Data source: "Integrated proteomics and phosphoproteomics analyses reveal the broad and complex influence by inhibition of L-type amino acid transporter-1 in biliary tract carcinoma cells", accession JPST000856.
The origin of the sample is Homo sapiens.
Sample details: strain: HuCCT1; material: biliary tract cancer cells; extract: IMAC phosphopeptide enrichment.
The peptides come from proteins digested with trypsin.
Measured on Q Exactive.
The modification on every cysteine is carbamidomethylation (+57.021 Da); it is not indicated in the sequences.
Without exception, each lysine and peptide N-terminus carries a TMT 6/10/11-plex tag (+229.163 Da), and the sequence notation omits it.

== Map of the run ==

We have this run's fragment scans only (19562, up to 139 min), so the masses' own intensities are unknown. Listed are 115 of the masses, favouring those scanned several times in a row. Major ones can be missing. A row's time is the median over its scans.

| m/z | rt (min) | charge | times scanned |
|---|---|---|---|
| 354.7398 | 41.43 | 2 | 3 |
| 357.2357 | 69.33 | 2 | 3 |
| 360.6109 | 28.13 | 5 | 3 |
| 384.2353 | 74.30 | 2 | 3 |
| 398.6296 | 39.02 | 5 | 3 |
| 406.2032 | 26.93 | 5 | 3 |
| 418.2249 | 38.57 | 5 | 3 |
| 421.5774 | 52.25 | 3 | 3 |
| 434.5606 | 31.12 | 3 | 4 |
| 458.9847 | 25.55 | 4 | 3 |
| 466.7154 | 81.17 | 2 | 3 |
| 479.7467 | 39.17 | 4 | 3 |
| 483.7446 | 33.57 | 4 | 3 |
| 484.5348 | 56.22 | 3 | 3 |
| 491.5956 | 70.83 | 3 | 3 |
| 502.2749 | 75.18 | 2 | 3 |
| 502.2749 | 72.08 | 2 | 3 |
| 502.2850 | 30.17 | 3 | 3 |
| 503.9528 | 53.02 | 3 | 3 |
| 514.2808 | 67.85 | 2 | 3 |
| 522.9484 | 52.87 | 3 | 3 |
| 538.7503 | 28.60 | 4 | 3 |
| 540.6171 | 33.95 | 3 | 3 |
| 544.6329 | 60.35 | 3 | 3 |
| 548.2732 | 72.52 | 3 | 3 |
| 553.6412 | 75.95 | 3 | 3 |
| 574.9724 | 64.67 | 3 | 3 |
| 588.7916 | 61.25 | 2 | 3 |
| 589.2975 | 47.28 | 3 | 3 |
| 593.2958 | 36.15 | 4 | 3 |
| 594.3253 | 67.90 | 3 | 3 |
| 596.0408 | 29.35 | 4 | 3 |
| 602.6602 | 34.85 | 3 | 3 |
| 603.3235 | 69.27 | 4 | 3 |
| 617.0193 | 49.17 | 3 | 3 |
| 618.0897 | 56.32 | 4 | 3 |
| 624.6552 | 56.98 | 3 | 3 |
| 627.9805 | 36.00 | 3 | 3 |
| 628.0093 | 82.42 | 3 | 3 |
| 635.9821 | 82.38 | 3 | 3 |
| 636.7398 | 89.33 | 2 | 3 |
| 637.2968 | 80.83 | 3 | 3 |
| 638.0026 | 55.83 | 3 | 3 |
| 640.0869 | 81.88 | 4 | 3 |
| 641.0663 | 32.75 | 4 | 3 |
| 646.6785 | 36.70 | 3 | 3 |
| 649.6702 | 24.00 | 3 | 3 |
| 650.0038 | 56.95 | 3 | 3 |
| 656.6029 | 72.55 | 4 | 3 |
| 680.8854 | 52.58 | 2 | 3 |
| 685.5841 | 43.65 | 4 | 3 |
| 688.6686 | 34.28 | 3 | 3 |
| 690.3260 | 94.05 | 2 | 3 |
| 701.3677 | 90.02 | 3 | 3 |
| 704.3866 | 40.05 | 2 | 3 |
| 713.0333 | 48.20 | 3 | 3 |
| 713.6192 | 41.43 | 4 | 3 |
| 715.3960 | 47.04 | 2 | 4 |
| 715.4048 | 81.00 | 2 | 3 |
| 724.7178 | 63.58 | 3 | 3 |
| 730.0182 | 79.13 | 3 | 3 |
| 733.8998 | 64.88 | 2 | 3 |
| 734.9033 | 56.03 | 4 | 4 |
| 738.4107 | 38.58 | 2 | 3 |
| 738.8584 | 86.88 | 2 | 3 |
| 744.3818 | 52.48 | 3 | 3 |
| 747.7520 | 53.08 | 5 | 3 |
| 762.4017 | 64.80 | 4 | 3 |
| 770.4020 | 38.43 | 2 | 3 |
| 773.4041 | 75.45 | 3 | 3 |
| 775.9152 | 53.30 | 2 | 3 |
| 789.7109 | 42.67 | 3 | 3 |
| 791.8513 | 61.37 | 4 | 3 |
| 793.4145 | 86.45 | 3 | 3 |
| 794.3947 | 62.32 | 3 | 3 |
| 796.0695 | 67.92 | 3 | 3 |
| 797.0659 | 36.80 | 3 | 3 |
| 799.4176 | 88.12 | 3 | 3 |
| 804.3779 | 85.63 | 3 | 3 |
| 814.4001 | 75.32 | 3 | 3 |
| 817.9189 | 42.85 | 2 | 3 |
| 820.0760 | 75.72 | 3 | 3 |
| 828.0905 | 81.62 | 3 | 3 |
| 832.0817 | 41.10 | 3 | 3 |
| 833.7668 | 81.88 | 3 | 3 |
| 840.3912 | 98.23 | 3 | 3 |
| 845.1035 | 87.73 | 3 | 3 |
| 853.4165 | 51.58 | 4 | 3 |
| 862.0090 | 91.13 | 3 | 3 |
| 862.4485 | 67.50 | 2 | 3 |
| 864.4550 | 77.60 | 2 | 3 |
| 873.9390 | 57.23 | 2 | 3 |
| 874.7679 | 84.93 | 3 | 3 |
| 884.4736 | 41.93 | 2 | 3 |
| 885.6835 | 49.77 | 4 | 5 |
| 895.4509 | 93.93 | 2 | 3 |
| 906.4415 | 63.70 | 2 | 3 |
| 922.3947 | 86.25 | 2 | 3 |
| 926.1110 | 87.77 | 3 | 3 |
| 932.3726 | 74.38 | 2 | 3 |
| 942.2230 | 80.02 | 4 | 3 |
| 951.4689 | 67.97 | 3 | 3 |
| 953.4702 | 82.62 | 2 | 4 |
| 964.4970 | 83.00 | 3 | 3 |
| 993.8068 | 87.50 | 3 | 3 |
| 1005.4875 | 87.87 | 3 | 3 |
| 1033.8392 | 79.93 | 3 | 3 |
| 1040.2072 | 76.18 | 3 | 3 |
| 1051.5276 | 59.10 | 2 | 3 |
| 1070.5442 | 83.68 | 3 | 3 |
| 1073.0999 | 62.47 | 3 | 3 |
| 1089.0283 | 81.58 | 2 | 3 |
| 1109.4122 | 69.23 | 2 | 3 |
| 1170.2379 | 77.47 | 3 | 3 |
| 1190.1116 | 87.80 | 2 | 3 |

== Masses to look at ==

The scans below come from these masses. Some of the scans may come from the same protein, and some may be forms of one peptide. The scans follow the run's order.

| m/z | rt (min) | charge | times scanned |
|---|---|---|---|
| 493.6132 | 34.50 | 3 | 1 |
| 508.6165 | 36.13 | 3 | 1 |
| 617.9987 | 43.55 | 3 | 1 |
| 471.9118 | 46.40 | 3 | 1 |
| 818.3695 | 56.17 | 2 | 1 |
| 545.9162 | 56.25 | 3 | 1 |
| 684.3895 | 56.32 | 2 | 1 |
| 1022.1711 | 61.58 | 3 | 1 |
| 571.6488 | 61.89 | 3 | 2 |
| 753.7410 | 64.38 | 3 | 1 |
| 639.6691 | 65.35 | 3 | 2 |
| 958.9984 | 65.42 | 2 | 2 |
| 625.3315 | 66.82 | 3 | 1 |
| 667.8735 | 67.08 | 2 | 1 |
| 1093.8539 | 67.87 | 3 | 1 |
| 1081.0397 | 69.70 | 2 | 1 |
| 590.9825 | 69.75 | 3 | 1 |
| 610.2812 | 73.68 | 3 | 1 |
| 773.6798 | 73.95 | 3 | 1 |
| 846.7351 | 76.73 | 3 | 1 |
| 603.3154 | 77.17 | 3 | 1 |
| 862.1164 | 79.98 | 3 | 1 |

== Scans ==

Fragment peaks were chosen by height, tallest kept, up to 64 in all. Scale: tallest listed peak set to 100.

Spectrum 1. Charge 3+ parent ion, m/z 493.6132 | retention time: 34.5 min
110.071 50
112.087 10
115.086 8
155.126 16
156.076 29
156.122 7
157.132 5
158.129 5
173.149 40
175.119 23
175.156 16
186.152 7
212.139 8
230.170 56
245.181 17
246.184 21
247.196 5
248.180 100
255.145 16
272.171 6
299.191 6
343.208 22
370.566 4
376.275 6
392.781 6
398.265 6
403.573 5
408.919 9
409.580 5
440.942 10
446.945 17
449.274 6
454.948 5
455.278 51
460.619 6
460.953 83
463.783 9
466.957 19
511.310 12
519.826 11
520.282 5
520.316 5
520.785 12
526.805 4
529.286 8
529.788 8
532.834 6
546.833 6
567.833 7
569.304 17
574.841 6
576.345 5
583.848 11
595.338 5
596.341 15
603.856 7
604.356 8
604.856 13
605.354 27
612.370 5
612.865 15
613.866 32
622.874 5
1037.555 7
Proposed peptides:
1. S[Phospho]RKPEAPR (0.99)
Labelled peaks: 112.087 imm(R-NH3) | 175.119 y1 | 230.170 intact tag | 255.145 y2-NH3 | 272.171 y2 | 343.208 y3 | 460.953 precursor-H3PO4 3+ | 463.783 y6 2+ | 519.826 b5-H3PO4 2+ | 532.834 y7-H2O 2+ | 569.304 y5

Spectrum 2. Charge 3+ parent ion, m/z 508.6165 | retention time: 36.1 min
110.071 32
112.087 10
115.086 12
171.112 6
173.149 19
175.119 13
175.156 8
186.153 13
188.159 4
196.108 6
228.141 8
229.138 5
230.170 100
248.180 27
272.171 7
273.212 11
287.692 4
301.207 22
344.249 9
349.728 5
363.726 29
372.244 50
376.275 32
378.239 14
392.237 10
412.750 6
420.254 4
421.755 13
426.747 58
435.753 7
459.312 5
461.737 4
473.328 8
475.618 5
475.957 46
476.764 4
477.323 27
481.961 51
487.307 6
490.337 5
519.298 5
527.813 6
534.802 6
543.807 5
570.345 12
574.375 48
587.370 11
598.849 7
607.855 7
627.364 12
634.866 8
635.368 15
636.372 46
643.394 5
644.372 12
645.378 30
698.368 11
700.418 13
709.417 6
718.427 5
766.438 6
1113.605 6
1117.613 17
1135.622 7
Proposed peptides:
1. AAPTRGS[Phospho]PTK (0.99)
Labelled peaks: 112.087 imm(R-NH3) | 230.170 intact tag | 273.212 a1 | 287.692 y3 2+ | 301.207 b1 | 344.249 a2 | 363.726 b5 2+ | 372.244 b2 | 376.275 y1 | 392.237 b6 2+ | 426.747 b7-H3PO4 2+ | 459.312 y2-H2O | 475.957 precursor-H3PO4 3+ | 477.323 y2 | 527.813 y8-H3PO4 2+ | 570.345 b4 | 574.375 y3 | 643.394 y4-H3PO4 | 700.418 y5-H3PO4 | 709.417 b5-NH3 | 766.438 b6-NH3

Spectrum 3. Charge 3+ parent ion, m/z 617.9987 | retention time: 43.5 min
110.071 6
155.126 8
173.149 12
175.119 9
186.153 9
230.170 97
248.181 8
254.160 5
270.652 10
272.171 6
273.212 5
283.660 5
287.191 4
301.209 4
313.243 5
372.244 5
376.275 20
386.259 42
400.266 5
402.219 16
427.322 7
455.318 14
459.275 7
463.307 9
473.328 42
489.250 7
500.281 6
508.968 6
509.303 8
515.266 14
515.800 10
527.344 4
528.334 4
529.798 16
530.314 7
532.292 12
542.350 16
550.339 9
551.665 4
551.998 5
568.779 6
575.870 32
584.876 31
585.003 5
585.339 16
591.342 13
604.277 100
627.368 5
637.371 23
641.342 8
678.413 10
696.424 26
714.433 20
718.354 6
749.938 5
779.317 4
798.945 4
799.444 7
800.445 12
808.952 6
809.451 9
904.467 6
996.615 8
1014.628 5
Proposed peptides:
1. GDSDPKPGS[Phospho]PK (0.99)
Labelled peaks: 230.170 intact tag | 287.191 b1 | 376.275 y1 | 402.219 b2 | 455.318 y2-H2O | 473.328 y2 | 489.250 b3 | 527.344 y6-H3PO4 2+ | 529.798 b6 2+ | 542.350 y3-H3PO4 | 575.870 y7-H3PO4 2+ | 585.339 precursor-H3PO4 3+ | 604.277 b4 | 641.342 b9-H3PO4 2+ | 696.424 y5-H3PO4

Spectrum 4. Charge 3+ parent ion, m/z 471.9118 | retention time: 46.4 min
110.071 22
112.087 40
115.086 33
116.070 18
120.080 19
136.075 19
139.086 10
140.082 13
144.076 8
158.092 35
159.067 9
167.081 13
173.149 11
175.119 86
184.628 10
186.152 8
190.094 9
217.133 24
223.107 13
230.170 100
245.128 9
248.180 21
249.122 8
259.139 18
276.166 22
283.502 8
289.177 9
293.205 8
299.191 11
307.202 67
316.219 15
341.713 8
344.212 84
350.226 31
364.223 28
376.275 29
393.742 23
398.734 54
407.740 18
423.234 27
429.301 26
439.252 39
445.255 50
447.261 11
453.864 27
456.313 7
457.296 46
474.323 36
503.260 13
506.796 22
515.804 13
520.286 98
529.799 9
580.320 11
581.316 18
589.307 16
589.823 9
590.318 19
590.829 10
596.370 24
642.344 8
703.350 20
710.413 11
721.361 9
Proposed peptides:
1. NIRNS[Phospho]PFTR (0.99)
Labelled peaks: 112.087 imm(R-NH3) | 120.080 imm(F) | 158.092 y1-NH3 | 175.119 y1 | 217.133 int PF-CO | 230.170 intact tag | 245.128 int PF | 249.122 int FT | 259.139 y2-NH3 | 276.166 y2 | 307.202 b3 2+ | 316.219 a1 | 344.212 b1 | 364.223 b4 2+ | 398.734 b5-H3PO4 2+ | 423.234 y3 | 429.301 a2 | 439.252 precursor-H3PO4 3+ | 447.261 b6-H3PO4 2+ | 457.296 b2 | 503.260 y4-NH3 | 520.286 y4 | 589.307 y5-H3PO4 | 596.370 b3-NH3 | 703.350 y6-H3PO4 | 710.413 b4-NH3

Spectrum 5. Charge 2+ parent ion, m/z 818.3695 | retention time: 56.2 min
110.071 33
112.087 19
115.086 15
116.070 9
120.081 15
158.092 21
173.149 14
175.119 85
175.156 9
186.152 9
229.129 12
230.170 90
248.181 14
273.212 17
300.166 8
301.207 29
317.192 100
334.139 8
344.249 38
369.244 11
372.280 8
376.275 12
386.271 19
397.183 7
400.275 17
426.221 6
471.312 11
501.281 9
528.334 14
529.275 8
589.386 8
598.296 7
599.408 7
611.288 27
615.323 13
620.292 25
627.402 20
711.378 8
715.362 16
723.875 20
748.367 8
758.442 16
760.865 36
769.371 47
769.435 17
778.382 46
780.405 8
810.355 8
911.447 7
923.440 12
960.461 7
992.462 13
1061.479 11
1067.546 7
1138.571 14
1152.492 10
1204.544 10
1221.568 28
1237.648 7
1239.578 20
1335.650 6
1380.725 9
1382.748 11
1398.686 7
Proposed peptides:
1. RCS[Phospho]LCAFDAAR (0.99)
Labelled peaks: 112.087 imm(R-NH3) | 120.081 imm(F) | 158.092 y1-NH3 | 175.119 y1 | 229.129 y2-NH3 | 230.170 intact tag | 300.166 y3-NH3 | 317.192 y3 | 334.139 int AFD | 386.271 b1 | 529.275 b2-NH3 | 611.288 b8-H3PO4 2+ | 615.323 b3-H3PO4 | 810.355 y7 | 923.440 y8 | 992.462 y9-H3PO4 | 1152.492 y10-H3PO4 | 1221.568 b8-H3PO4

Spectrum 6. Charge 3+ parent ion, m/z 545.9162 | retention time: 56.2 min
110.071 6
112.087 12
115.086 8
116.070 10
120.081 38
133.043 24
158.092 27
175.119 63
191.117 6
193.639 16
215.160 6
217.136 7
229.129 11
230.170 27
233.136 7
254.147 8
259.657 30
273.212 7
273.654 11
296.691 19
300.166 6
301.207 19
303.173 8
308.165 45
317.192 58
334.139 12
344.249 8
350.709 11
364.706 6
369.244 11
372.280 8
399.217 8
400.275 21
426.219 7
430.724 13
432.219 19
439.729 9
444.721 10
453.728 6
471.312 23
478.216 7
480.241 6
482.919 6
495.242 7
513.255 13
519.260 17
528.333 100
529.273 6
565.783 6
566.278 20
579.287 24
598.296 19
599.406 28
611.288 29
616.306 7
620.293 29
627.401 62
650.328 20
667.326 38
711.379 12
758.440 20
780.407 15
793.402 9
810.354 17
The same neutral mass as scan 5, in a different charge state and at about the same time. Shared peaks include that scan's y1, y3 and y7.
Proposed peptides:
1. RCS[Phospho]LCAFDAAR (0.99)
Labelled peaks: 112.087 imm(R-NH3) | 120.081 imm(F) | 133.043 imm(C(cam)) | 158.092 y1-NH3 | 175.119 y1 | 193.639 b1 2+ | 229.129 y2-NH3 | 230.170 intact tag | 273.654 b2 2+ | 300.166 y3-NH3 | 308.165 b3-H3PO4 2+ | 317.192 y3 | 334.139 int AFD | 364.706 b4-H3PO4 2+ | 432.219 y4 | 444.721 b5-H3PO4 2+ | 480.241 b6-H3PO4 2+ | 513.255 precursor-H3PO4 3+ | 529.273 b2-NH3 | 579.287 y5 | 611.288 b8-H3PO4 2+ | 650.328 y6 | 810.354 y7

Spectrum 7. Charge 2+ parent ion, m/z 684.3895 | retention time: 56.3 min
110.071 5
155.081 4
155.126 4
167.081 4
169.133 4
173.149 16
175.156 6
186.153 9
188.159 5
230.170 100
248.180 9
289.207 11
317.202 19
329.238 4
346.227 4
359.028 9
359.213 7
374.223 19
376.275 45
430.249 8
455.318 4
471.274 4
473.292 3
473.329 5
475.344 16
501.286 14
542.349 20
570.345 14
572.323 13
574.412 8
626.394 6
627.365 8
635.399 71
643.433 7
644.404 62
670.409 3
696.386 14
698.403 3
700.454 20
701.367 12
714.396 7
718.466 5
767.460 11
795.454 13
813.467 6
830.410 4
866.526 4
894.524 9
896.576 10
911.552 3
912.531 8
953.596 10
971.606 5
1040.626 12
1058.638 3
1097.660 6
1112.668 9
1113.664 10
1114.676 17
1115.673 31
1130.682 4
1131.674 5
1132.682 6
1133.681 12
Proposed peptides:
1. SGPVGS[Phospho]VVK (0.99)
Labelled peaks: 230.170 intact tag | 289.207 a1 | 317.202 b1 | 346.227 a2 | 374.223 b2 | 376.275 y1 | 471.274 b3 | 475.344 y2 | 542.349 a4 | 570.345 b4 | 574.412 y3 | 627.365 b5 | 635.399 precursor-H3PO4 2+ | 643.433 y4-H3PO4 | 696.386 b6-H3PO4 | 700.454 y5-H3PO4 | 795.454 b7-H3PO4 | 894.524 b8-H3PO4 | 896.576 y7-H3PO4 | 953.596 y8-H3PO4

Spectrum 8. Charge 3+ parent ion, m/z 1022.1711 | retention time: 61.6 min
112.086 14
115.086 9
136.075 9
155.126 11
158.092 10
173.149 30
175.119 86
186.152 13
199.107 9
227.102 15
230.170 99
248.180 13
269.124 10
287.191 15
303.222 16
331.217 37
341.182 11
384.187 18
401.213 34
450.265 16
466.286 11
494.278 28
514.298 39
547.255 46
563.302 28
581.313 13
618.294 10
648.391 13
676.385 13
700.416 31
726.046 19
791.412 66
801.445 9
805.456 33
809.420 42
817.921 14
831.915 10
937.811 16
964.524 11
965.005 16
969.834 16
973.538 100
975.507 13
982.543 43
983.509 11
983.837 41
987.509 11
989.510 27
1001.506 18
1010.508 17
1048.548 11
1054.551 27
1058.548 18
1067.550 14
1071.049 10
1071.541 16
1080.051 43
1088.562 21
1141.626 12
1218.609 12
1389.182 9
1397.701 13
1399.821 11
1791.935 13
Proposed peptides:
1. TYSIDGPNAS[Phospho]RPQSARPSINEIPER (0.35)
2. TYS[Phospho]IDGPNASRPQSARPSINEIPER (0.30)
3. TYSIDGPNASRPQS[Phospho]ARPSINEIPER (0.25)
Labelled peaks for the leading candidate: 112.086 imm(R-NH3) | 136.075 imm(Y) | 158.092 y1-NH3 | 175.119 y1 | 230.170 intact tag | 269.124 int GPN | 303.222 a1 | 331.217 b1 | 384.187 y3-NH3 | 401.213 y3 | 466.286 a2 | 494.278 b2 | 514.298 y4 | 563.302 b3-H2O | 581.313 b3 | 676.385 b4-H2O | 791.412 b5-H2O | 809.420 b5 | 989.510 precursor-H3PO4 3+ | 1054.551 y9

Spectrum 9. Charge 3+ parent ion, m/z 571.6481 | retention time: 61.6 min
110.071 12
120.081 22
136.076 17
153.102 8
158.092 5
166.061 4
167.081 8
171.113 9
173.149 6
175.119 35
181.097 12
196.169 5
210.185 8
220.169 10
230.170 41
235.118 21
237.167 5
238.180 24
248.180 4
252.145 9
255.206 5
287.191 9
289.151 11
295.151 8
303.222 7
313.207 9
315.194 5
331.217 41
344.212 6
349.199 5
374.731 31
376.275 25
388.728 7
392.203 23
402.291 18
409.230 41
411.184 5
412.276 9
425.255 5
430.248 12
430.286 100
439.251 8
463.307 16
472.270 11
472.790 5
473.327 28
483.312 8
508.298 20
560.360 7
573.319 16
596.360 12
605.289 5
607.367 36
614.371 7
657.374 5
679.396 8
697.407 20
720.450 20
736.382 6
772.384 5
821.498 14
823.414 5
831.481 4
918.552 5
Proposed peptides:
1. TVPST[Phospho]PTLVVPHR (0.90)
2. TVPS[Phospho]TPTLVVPHR (0.05)
Labelled peaks for the leading candidate: 110.071 imm(H) | 158.092 y1-NH3 | 175.119 y1 | 230.170 intact tag | 235.118 int PH | 295.151 y2-NH3 | 303.222 a1 | 331.217 b1 | 392.203 y3-NH3 | 402.291 a2 | 409.230 y3 | 412.276 b2-H2O | 430.286 b2 | 508.298 y4 | 596.360 b4-H2O | 607.367 y5 | 614.371 b4 | 697.407 b5-H3PO4 | 720.450 y6 | 821.498 y7 | 918.552 y8

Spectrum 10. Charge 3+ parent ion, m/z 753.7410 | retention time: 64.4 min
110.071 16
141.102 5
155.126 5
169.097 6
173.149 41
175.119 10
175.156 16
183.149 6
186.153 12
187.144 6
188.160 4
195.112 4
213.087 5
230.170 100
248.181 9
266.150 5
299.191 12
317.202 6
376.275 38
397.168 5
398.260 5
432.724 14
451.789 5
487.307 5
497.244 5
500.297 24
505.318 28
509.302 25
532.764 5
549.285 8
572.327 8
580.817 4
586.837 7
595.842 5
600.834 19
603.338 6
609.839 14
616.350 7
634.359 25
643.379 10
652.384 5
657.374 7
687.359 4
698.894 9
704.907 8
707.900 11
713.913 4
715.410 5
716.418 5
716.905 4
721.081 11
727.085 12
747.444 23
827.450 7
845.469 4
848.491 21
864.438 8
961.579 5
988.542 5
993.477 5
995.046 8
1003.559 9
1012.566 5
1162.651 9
Proposed peptides:
1. SVKEDSNLT[Phospho]LQ[Deamidated]EK (0.85)
Labelled peaks: 230.170 intact tag | 317.202 b1 | 376.275 y1 | 398.260 b2-H2O | 451.789 b4 2+ | 487.307 y2-H2O | 500.297 b5-H2O 2+ | 505.318 y2 | 509.302 b5 2+ | 600.834 b7-H2O 2+ | 609.839 b7 2+ | 616.350 y3-H2O | 634.359 y3 | 657.374 b8-H2O 2+ | 707.900 b9-H3PO4 2+ | 721.081 precursor-H3PO4 3+ | 747.444 y4

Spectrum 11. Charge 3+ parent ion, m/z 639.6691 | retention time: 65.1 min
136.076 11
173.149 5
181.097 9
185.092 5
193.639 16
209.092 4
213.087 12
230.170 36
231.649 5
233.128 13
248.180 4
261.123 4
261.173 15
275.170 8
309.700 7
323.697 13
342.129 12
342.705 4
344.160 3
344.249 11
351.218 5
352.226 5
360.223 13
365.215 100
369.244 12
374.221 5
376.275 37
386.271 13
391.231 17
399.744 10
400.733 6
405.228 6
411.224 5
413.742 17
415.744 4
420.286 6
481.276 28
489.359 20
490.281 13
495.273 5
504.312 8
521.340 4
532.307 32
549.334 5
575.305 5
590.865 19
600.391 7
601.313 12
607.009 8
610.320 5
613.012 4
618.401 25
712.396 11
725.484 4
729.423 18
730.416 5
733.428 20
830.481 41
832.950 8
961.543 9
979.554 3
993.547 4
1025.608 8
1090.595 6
Proposed peptides:
1. RYPT[Phospho]PYPDELK (0.99)
Labelled peaks: 136.076 imm(Y) | 185.092 int PD-CO | 193.639 b1 2+ | 213.087 int PD | 230.170 intact tag | 233.128 int YP-CO | 261.123 int YP | 275.170 b2 2+ | 323.697 b3 2+ | 342.129 int PDE | 365.215 b4-H3PO4 2+ | 376.275 y1 | 386.271 b1 | 413.742 b5-H3PO4 2+ | 415.744 y5 2+ | 489.359 y2 | 495.273 b6-H3PO4 2+ | 521.340 a2 | 532.307 b2-NH3 | 549.334 b2 | 600.391 y3-H2O | 601.313 b8-H3PO4 2+ | 607.009 precursor-H3PO4 3+ | 618.401 y3 | 729.423 b4-H3PO4 | 733.428 y4 | 830.481 y5 | 993.547 y6 | 1090.595 y7

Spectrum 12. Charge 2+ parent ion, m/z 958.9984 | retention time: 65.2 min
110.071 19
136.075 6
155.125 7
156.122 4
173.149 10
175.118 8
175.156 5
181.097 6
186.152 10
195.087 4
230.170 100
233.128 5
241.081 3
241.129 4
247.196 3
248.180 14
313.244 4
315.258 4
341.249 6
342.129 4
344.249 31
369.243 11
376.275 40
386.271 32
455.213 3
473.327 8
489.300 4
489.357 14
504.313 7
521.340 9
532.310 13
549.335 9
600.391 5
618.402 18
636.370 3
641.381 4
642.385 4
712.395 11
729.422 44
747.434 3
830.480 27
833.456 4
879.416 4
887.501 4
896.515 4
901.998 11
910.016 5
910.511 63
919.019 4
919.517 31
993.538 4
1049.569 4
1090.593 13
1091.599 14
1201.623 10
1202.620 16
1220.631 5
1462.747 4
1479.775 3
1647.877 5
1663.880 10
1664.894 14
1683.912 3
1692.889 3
Same neutral mass as scan 11, at another charge and at about the same time. Recurring here: that scan's b1, b2, y1, y2, y3, y5, y6 and y7.
Proposed peptides:
1. RYPT[Phospho]PYPDELK (0.99)
Labelled peaks: 136.075 imm(Y) | 230.170 intact tag | 342.129 int PDE | 376.275 y1 | 386.271 b1 | 455.213 int PDEL | 489.357 y2 | 521.340 a2 | 532.310 b2-NH3 | 549.335 b2 | 600.391 y3-H2O | 618.402 y3 | 729.422 b4-H3PO4 | 830.480 y5 | 910.016 precursor-H3PO4 2+ | 993.538 y6 | 1090.593 y7 | 1091.599 y7 iso1 | 1201.623 b8-H3PO4

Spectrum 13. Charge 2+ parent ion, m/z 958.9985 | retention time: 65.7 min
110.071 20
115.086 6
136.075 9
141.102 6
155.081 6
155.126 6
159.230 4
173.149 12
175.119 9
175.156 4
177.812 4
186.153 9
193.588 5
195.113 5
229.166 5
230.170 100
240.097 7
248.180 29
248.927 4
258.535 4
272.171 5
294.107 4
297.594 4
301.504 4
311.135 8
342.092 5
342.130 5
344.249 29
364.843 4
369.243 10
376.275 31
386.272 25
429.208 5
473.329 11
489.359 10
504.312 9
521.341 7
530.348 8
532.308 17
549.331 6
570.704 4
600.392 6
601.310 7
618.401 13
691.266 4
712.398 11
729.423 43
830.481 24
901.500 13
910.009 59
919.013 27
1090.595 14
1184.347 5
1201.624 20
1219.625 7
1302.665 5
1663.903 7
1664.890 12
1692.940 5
The same precursor as scan 12. Shared peaks include scan 12's b1, b2, y1, y2, y3, y5 and y7.
Proposed peptides:
1. RYPT[Phospho]PYPDELK (0.99)
Labelled peaks: 136.075 imm(Y) | 230.170 intact tag | 342.130 int PDE | 376.275 y1 | 386.272 b1 | 489.359 y2 | 521.341 a2 | 532.308 b2-NH3 | 549.331 b2 | 600.392 y3-H2O | 601.310 b8-H3PO4 2+ | 618.401 y3 | 729.423 b4-H3PO4 | 830.481 y5 | 910.009 precursor-H3PO4 2+ | 1090.595 y7 | 1201.624 b8-H3PO4

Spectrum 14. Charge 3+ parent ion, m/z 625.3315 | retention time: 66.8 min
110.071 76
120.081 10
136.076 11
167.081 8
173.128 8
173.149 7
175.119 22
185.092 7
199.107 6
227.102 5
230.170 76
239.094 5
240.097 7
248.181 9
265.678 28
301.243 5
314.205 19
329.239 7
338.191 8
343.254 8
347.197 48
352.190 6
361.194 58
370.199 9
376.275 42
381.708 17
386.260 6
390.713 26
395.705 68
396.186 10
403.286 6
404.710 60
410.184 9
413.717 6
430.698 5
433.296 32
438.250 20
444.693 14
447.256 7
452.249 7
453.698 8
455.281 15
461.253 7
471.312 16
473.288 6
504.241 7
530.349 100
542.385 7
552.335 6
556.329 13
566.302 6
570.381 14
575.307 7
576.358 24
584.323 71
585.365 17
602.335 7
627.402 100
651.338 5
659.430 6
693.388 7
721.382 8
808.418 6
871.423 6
Proposed peptides:
1. VGS[Phospho]EHSLLDPPGK (0.70)
2. VGSEHS[Phospho]LLDPPGK (0.30)
Labelled peaks for the leading candidate: 110.071 imm(H) | 230.170 intact tag | 265.678 y3 2+ | 301.243 a1 | 314.205 y4 2+ | 329.239 b1 | 361.194 b5-H3PO4 2+ | 376.275 y1 | 386.260 b2 | 404.710 b6-H3PO4 2+ | 410.184 b5 2+ | 433.296 y2 | 444.693 b6-H2O 2+ | 453.698 b6 2+ | 455.281 b3-H3PO4 | 461.253 b7-H3PO4 2+ | 530.349 y3 | 575.307 b9-H3PO4 2+ | 584.323 b4-H3PO4 | 627.402 y4 | 721.382 b5-H3PO4 | 808.418 b6-H3PO4

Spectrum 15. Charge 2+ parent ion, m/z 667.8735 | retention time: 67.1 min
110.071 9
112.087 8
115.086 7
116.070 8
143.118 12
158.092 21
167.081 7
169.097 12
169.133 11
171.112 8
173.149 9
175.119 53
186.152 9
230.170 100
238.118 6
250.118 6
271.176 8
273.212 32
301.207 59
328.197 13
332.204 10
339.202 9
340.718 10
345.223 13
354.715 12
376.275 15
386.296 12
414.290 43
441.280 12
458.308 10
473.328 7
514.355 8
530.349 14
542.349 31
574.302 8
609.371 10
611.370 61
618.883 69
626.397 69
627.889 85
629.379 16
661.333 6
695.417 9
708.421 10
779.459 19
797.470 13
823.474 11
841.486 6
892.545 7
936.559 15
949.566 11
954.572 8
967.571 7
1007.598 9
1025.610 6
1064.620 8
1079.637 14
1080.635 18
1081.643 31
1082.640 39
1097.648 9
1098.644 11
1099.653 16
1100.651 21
Proposed peptides:
1. ALQS[Phospho]PALGLR (0.99)
Labelled peaks: 112.087 imm(R-NH3) | 143.118 int LG-CO | 158.092 y1-NH3 | 169.097 int PA | 171.112 int LG | 175.119 y1 | 230.170 intact tag | 271.176 y2-NH3 | 273.212 a1 | 301.207 b1 | 328.197 y3-NH3 | 339.202 int PALG | 345.223 y3 | 386.296 a2 | 414.290 b2 | 441.280 y4-NH3 | 458.308 y4 | 514.355 a3 | 542.349 b3 | 609.371 y6-NH3 | 611.370 b4-H3PO4 | 618.883 precursor-H3PO4 2+ | 626.397 y6 | 695.417 y7-H3PO4 | 708.421 b5-H3PO4 | 779.459 b6-H3PO4 | 823.474 y8-H3PO4 | 892.545 b7-H3PO4 | 936.559 y9-H3PO4 | 949.566 b8-H3PO4

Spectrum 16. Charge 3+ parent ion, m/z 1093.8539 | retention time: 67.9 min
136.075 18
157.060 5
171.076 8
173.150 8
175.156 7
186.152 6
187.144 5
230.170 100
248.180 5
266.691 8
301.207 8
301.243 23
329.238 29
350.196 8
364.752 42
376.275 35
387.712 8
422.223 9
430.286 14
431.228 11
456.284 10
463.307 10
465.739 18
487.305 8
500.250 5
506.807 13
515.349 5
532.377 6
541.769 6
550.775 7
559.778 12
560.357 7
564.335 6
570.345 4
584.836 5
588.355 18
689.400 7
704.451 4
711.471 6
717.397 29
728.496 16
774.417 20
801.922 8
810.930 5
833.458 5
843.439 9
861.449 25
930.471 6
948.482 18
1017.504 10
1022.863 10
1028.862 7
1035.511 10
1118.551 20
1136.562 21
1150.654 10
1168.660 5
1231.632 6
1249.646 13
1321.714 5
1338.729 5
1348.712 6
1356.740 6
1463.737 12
Proposed peptides:
1. VTGTEGSSSTLVDYTSTSS[Phospho]TGGS[Phospho]PVRK (0.25)
2. VTGTEGSSSTLVDY[Phospho]TSTSSTGGS[Phospho]PVRK (0.15)
3. VTGTEGSSSTLVDYTS[Phospho]TSSTGGS[Phospho]PVRK (0.15)
4. VTGTEGSSSTLVDYTSTS[Phospho]STGGS[Phospho]PVRK (0.15)
Labelled peaks for the leading candidate: 136.075 imm(Y) | 230.170 intact tag | 266.691 y2 2+ | 301.243 a1 | 329.238 b1 | 364.752 y4 2+ | 376.275 y1 | 430.286 b2 | 456.284 y7-H3PO4 2+ | 487.305 b3 | 506.807 y8-H3PO4 2+ | 515.349 y2-NH3 | 532.377 y2 | 560.357 a4 | 570.345 b4-H2O | 588.355 b4 | 689.400 a5 | 711.471 y4-NH3 | 717.397 b5 | 728.496 y4 | 774.417 b6 | 833.458 a7 | 843.439 b7-H2O | 861.449 b7 | 930.471 b8-H2O | 948.482 b8 | 1017.504 b9-H2O | 1035.511 b9 | 1118.551 b10-H2O | 1136.562 b10 | 1231.632 b11-H2O | 1249.646 b11 | 1348.712 b12 | 1463.737 b13

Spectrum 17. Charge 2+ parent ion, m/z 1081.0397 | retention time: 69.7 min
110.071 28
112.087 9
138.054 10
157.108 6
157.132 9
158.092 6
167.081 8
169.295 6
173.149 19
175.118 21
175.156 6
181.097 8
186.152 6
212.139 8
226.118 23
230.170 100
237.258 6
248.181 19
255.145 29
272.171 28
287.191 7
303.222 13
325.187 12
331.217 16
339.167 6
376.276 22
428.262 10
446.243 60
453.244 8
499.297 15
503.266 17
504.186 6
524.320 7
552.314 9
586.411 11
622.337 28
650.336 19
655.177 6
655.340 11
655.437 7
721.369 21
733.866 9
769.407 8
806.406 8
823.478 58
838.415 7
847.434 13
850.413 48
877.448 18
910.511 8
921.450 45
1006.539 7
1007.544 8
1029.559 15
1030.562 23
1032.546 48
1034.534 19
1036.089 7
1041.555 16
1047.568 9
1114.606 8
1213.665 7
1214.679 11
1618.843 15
Proposed peptides:
1. TDGFAEAIHS[Phospho]PQVAGVPR (0.99)
Labelled peaks: 110.071 imm(H) | 112.087 imm(R-NH3) | 157.108 y1-H2O | 158.092 y1-NH3 | 175.118 y1 | 226.118 int PQ | 230.170 intact tag | 255.145 y2-NH3 | 272.171 y2 | 303.222 a1 | 325.187 int PQV | 331.217 b1 | 428.262 y4 | 446.243 b2 | 453.244 int PQVAG | 499.297 y5 | 503.266 b3 | 552.314 int PQVAGV | 622.337 a4 | 650.336 b4 | 721.369 b5 | 823.478 y8 | 850.413 b6 | 921.450 b7 | 1006.539 a8 | 1007.544 a8 iso1 | 1029.559 y10-H3PO4 | 1034.534 b8

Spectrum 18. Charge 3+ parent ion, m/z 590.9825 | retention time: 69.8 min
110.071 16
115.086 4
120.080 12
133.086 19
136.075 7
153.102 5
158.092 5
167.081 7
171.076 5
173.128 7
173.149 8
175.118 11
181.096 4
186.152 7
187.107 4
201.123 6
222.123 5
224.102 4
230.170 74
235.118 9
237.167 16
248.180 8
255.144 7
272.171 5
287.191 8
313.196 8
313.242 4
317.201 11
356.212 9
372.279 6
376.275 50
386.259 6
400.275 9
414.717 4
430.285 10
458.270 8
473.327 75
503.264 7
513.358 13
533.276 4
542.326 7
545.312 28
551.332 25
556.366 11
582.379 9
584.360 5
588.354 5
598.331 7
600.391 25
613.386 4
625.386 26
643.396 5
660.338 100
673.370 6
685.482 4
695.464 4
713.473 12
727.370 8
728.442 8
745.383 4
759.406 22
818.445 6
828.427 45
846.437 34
Proposed peptides:
1. SLDDVSLAST[Phospho]PK (0.80)
2. SLDDVSLAS[Phospho]TPK (0.20)
Labelled peaks for the leading candidate: 173.128 int SL-CO | 187.107 int VS | 201.123 int SL | 230.170 intact tag | 237.167 y2 2+ | 317.201 b1 | 376.275 y1 | 430.285 b2 | 473.327 y2 | 545.312 b3 | 556.366 y3-H3PO4 | 643.396 y4-H3PO4 | 660.338 b4 | 759.406 b5 | 818.445 a6 | 828.427 b6-H2O | 846.437 b6

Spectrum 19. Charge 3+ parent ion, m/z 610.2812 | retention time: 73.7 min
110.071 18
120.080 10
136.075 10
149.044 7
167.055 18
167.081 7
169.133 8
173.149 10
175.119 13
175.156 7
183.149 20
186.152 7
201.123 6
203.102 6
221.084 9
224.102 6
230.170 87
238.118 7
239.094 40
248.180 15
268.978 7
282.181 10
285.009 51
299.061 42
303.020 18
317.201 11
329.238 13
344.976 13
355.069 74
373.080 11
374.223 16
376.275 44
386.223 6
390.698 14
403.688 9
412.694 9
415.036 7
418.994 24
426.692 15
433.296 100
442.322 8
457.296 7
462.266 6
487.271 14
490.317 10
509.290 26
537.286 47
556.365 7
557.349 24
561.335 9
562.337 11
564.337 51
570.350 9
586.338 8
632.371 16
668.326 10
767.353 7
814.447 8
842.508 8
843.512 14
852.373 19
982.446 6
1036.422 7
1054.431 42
Proposed peptides:
1. SGYMS[Phospho]DSDLMGK (0.95)
Labelled peaks: 136.075 imm(Y) | 230.170 intact tag | 317.201 b1 | 374.223 b2 | 376.275 y1 | 433.296 y2 | 509.290 a3 | 537.286 b3 | 564.337 y3 | 668.326 b4 | 852.373 b6-H3PO4 | 1054.431 b8-H3PO4

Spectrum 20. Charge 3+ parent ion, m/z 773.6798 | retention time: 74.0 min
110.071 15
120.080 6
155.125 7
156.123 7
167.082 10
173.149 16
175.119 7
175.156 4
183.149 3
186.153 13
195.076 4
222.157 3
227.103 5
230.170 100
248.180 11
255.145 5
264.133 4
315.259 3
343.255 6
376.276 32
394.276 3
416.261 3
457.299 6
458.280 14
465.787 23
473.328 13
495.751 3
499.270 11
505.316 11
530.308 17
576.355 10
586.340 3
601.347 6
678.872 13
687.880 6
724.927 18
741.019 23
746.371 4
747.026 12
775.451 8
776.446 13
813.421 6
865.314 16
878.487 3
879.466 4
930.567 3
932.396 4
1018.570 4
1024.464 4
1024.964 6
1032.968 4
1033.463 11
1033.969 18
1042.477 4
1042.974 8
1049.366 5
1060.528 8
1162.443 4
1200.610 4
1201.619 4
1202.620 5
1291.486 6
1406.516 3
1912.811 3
Proposed peptides: none found

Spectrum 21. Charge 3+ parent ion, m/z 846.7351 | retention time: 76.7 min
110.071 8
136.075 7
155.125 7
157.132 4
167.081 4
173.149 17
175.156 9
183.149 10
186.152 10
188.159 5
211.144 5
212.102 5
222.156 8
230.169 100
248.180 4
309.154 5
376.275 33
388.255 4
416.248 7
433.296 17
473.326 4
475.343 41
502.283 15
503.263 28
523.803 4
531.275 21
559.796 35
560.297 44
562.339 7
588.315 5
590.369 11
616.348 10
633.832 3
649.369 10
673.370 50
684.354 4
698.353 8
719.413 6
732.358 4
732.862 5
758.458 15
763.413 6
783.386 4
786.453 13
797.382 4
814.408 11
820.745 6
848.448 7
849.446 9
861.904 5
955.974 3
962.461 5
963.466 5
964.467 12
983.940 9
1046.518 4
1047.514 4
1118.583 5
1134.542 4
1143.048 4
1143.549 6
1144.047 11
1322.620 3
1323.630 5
Proposed peptides:
1. WDKDDFES[Phospho]EEEDVK (0.99)
Labelled peaks: 230.169 intact tag | 376.275 y1 | 388.255 a1 | 416.248 b1 | 475.343 y2 | 502.283 b4 2+ | 531.275 b2 | 559.796 b5 2+ | 560.297 b5 2+ iso1 | 588.315 int DKD | 590.369 y3 | 719.413 y4 | 732.358 b8-H3PO4 2+ | 732.862 b8-H3PO4 2+ iso1 | 848.448 y5 | 1046.518 y7-H3PO4 | 1047.514 y7-H3PO4 iso1 | 1118.583 b5 | 1322.620 y9-H3PO4 | 1323.630 y9-H3PO4 iso1

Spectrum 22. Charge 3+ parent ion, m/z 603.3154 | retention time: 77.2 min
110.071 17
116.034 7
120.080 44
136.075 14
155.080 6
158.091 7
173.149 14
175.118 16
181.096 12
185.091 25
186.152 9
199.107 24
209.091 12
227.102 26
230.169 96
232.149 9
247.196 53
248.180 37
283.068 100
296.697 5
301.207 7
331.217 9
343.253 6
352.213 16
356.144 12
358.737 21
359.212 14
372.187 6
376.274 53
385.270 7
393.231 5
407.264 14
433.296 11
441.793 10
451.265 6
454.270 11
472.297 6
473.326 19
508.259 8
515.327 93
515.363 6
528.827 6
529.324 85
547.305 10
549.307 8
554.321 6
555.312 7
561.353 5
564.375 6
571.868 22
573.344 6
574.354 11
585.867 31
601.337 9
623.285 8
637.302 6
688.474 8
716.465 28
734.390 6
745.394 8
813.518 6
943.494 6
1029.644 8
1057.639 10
Proposed peptides:
1. EKPPFLPEEPS[Phospho] (0.98)
Labelled peaks: 120.080 imm(F) | 185.091 y2-H3PO4 | 230.169 intact tag | 283.068 y2 | 331.217 a1 | 356.144 int PEE | 358.737 b2 2+ | 359.212 b1 | 407.264 b3 2+ | 529.324 b5 2+ | 585.867 b6 2+ | 688.474 a2 | 716.465 b2 | 813.518 b3 | 1029.644 a5 | 1057.639 b5

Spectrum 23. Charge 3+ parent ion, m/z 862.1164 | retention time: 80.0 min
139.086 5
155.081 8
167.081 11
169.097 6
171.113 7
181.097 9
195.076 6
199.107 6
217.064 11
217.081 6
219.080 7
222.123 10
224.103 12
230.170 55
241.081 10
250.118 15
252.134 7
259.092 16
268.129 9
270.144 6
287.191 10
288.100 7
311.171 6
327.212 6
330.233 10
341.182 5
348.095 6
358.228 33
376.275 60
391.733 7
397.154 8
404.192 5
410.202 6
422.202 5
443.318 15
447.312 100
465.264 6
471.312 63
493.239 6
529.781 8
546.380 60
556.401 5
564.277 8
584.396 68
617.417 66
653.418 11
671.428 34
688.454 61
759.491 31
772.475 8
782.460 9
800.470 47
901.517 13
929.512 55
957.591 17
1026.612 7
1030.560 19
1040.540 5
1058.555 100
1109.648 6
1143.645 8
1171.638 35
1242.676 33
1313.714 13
Proposed peptides:
1. GAILSEEELAAM[Oxidation]S[Phospho]PTAAAVAK (0.98)
Labelled peaks: 171.113 int AV | 181.097 int PT-H2O | 199.107 int PT | 217.081 int SE | 219.080 int AM[Oxidation] | 230.170 intact tag | 241.081 int EE-H2O | 252.134 int PTA-H2O | 259.092 int EE | 270.144 int PTA | 287.191 b1 | 330.233 a2 | 341.182 int PTAA | 358.228 b2 | 376.275 y1 | 443.318 a3 | 447.312 y2 | 471.312 b3 | 546.380 y3 | 556.401 a4 | 584.396 b4 | 617.417 y4 | 653.418 b5-H2O | 671.428 b5 | 688.454 y5 | 759.491 y6 | 772.475 a6 | 782.460 b6-H2O | 800.470 b6 | 901.517 a7 | 929.512 b7 | 957.591 y8 | 1026.612 y9-H3PO4 | 1030.560 a8 | 1040.540 b8-H2O | 1058.555 b8 | 1143.645 a9 | 1171.638 b9 | 1242.676 b10 | 1313.714 b11

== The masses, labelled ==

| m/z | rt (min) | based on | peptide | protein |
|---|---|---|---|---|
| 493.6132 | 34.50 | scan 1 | S[Phospho]RKPEAPR | CENPA |
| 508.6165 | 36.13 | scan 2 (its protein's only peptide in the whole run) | AAPTRGS[Phospho]PTK | ZZZ3 (rests on one peptide) |
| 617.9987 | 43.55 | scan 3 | GDSDPKPGS[Phospho]PK | PHF20 |
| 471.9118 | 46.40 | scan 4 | NIRNS[Phospho]PFTR | RBBP6 |
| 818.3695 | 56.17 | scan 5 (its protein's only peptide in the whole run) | RCS[Phospho]LCAFDAAR | KRTCAP3 (or a close relative) (rests on one peptide) |
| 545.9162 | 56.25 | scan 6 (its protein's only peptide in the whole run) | RCS[Phospho]LCAFDAAR | KRTCAP3 (or a close relative) (rests on one peptide) |
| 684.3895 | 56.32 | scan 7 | SGPVGS[Phospho]VVK | ERBIN |
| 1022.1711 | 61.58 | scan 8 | TYSIDGPNAS[Phospho]RPQSARPSINEIPER (site uncertain) | ERBIN |
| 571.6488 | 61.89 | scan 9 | TVPST[Phospho]PTLVVPHR (site uncertain) | TPR |
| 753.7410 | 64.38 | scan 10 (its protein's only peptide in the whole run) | SVKEDSNLT[Phospho]LQ[Deamidated]EK | IQGAP1 (rests on one peptide) |
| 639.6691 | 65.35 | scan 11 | RYPT[Phospho]PYPDELK | ERBIN |
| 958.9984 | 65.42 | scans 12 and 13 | RYPT[Phospho]PYPDELK | ERBIN |
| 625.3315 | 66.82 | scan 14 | VGS[Phospho]EHSLLDPPGK (site uncertain) | ERBIN |
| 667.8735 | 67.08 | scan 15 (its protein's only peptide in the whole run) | ALQS[Phospho]PALGLR | IQGAP1 (rests on one peptide) |
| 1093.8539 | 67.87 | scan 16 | VTGTEGSSSTLVDYTSTSS[Phospho]TGGS[Phospho]PVRK (only a guess) | RBBP6, if the peptide is right |
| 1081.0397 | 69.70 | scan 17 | TDGFAEAIHS[Phospho]PQVAGVPR | TPR |
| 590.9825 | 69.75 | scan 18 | SLDDVSLAST[Phospho]PK (site uncertain) | TPR |
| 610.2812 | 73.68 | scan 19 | SGYMS[Phospho]DSDLMGK | NAV1 |
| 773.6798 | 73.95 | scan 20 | no label | - |
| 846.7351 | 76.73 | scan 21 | WDKDDFES[Phospho]EEEDVK | RBBP6 |
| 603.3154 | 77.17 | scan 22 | EKPPFLPEEPS[Phospho] | RBBP6 |
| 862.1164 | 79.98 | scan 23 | GAILSEEELAAM[Oxidation]S[Phospho]PTAAAVAK | TPR |

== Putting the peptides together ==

- Scans 4, 21 and 22: 3 peptides of E3 ubiquitin-protein ligase RBBP6 (RBBP6, Q7Z6E9). These scans cover residues 234-244, 869-877 and 1321-1334 of its 1792 residues. Scan 16 may belong here too.
- Scans 7, 8, 11, 12, 13 and 14: 4 peptides of Erbin (ERBIN, Q96RT1). These scans cover residues 482-492, 861-869, 1131-1155 and 1177-1189 of its 1412 residues.
- Scans 9, 17, 18 and 23: 4 peptides of Nucleoprotein TPR (TPR, P12270). These scans cover residues 367-387, 632-643 and 2133-2163 of its 2363 residues.
- Scans 10 and 15: 2 peptides of Ras GTPase-activating-like protein IQGAP1 (IQGAP1, P46940). These scans cover residues 327-336 and 1443-1455 of its 1657 residues.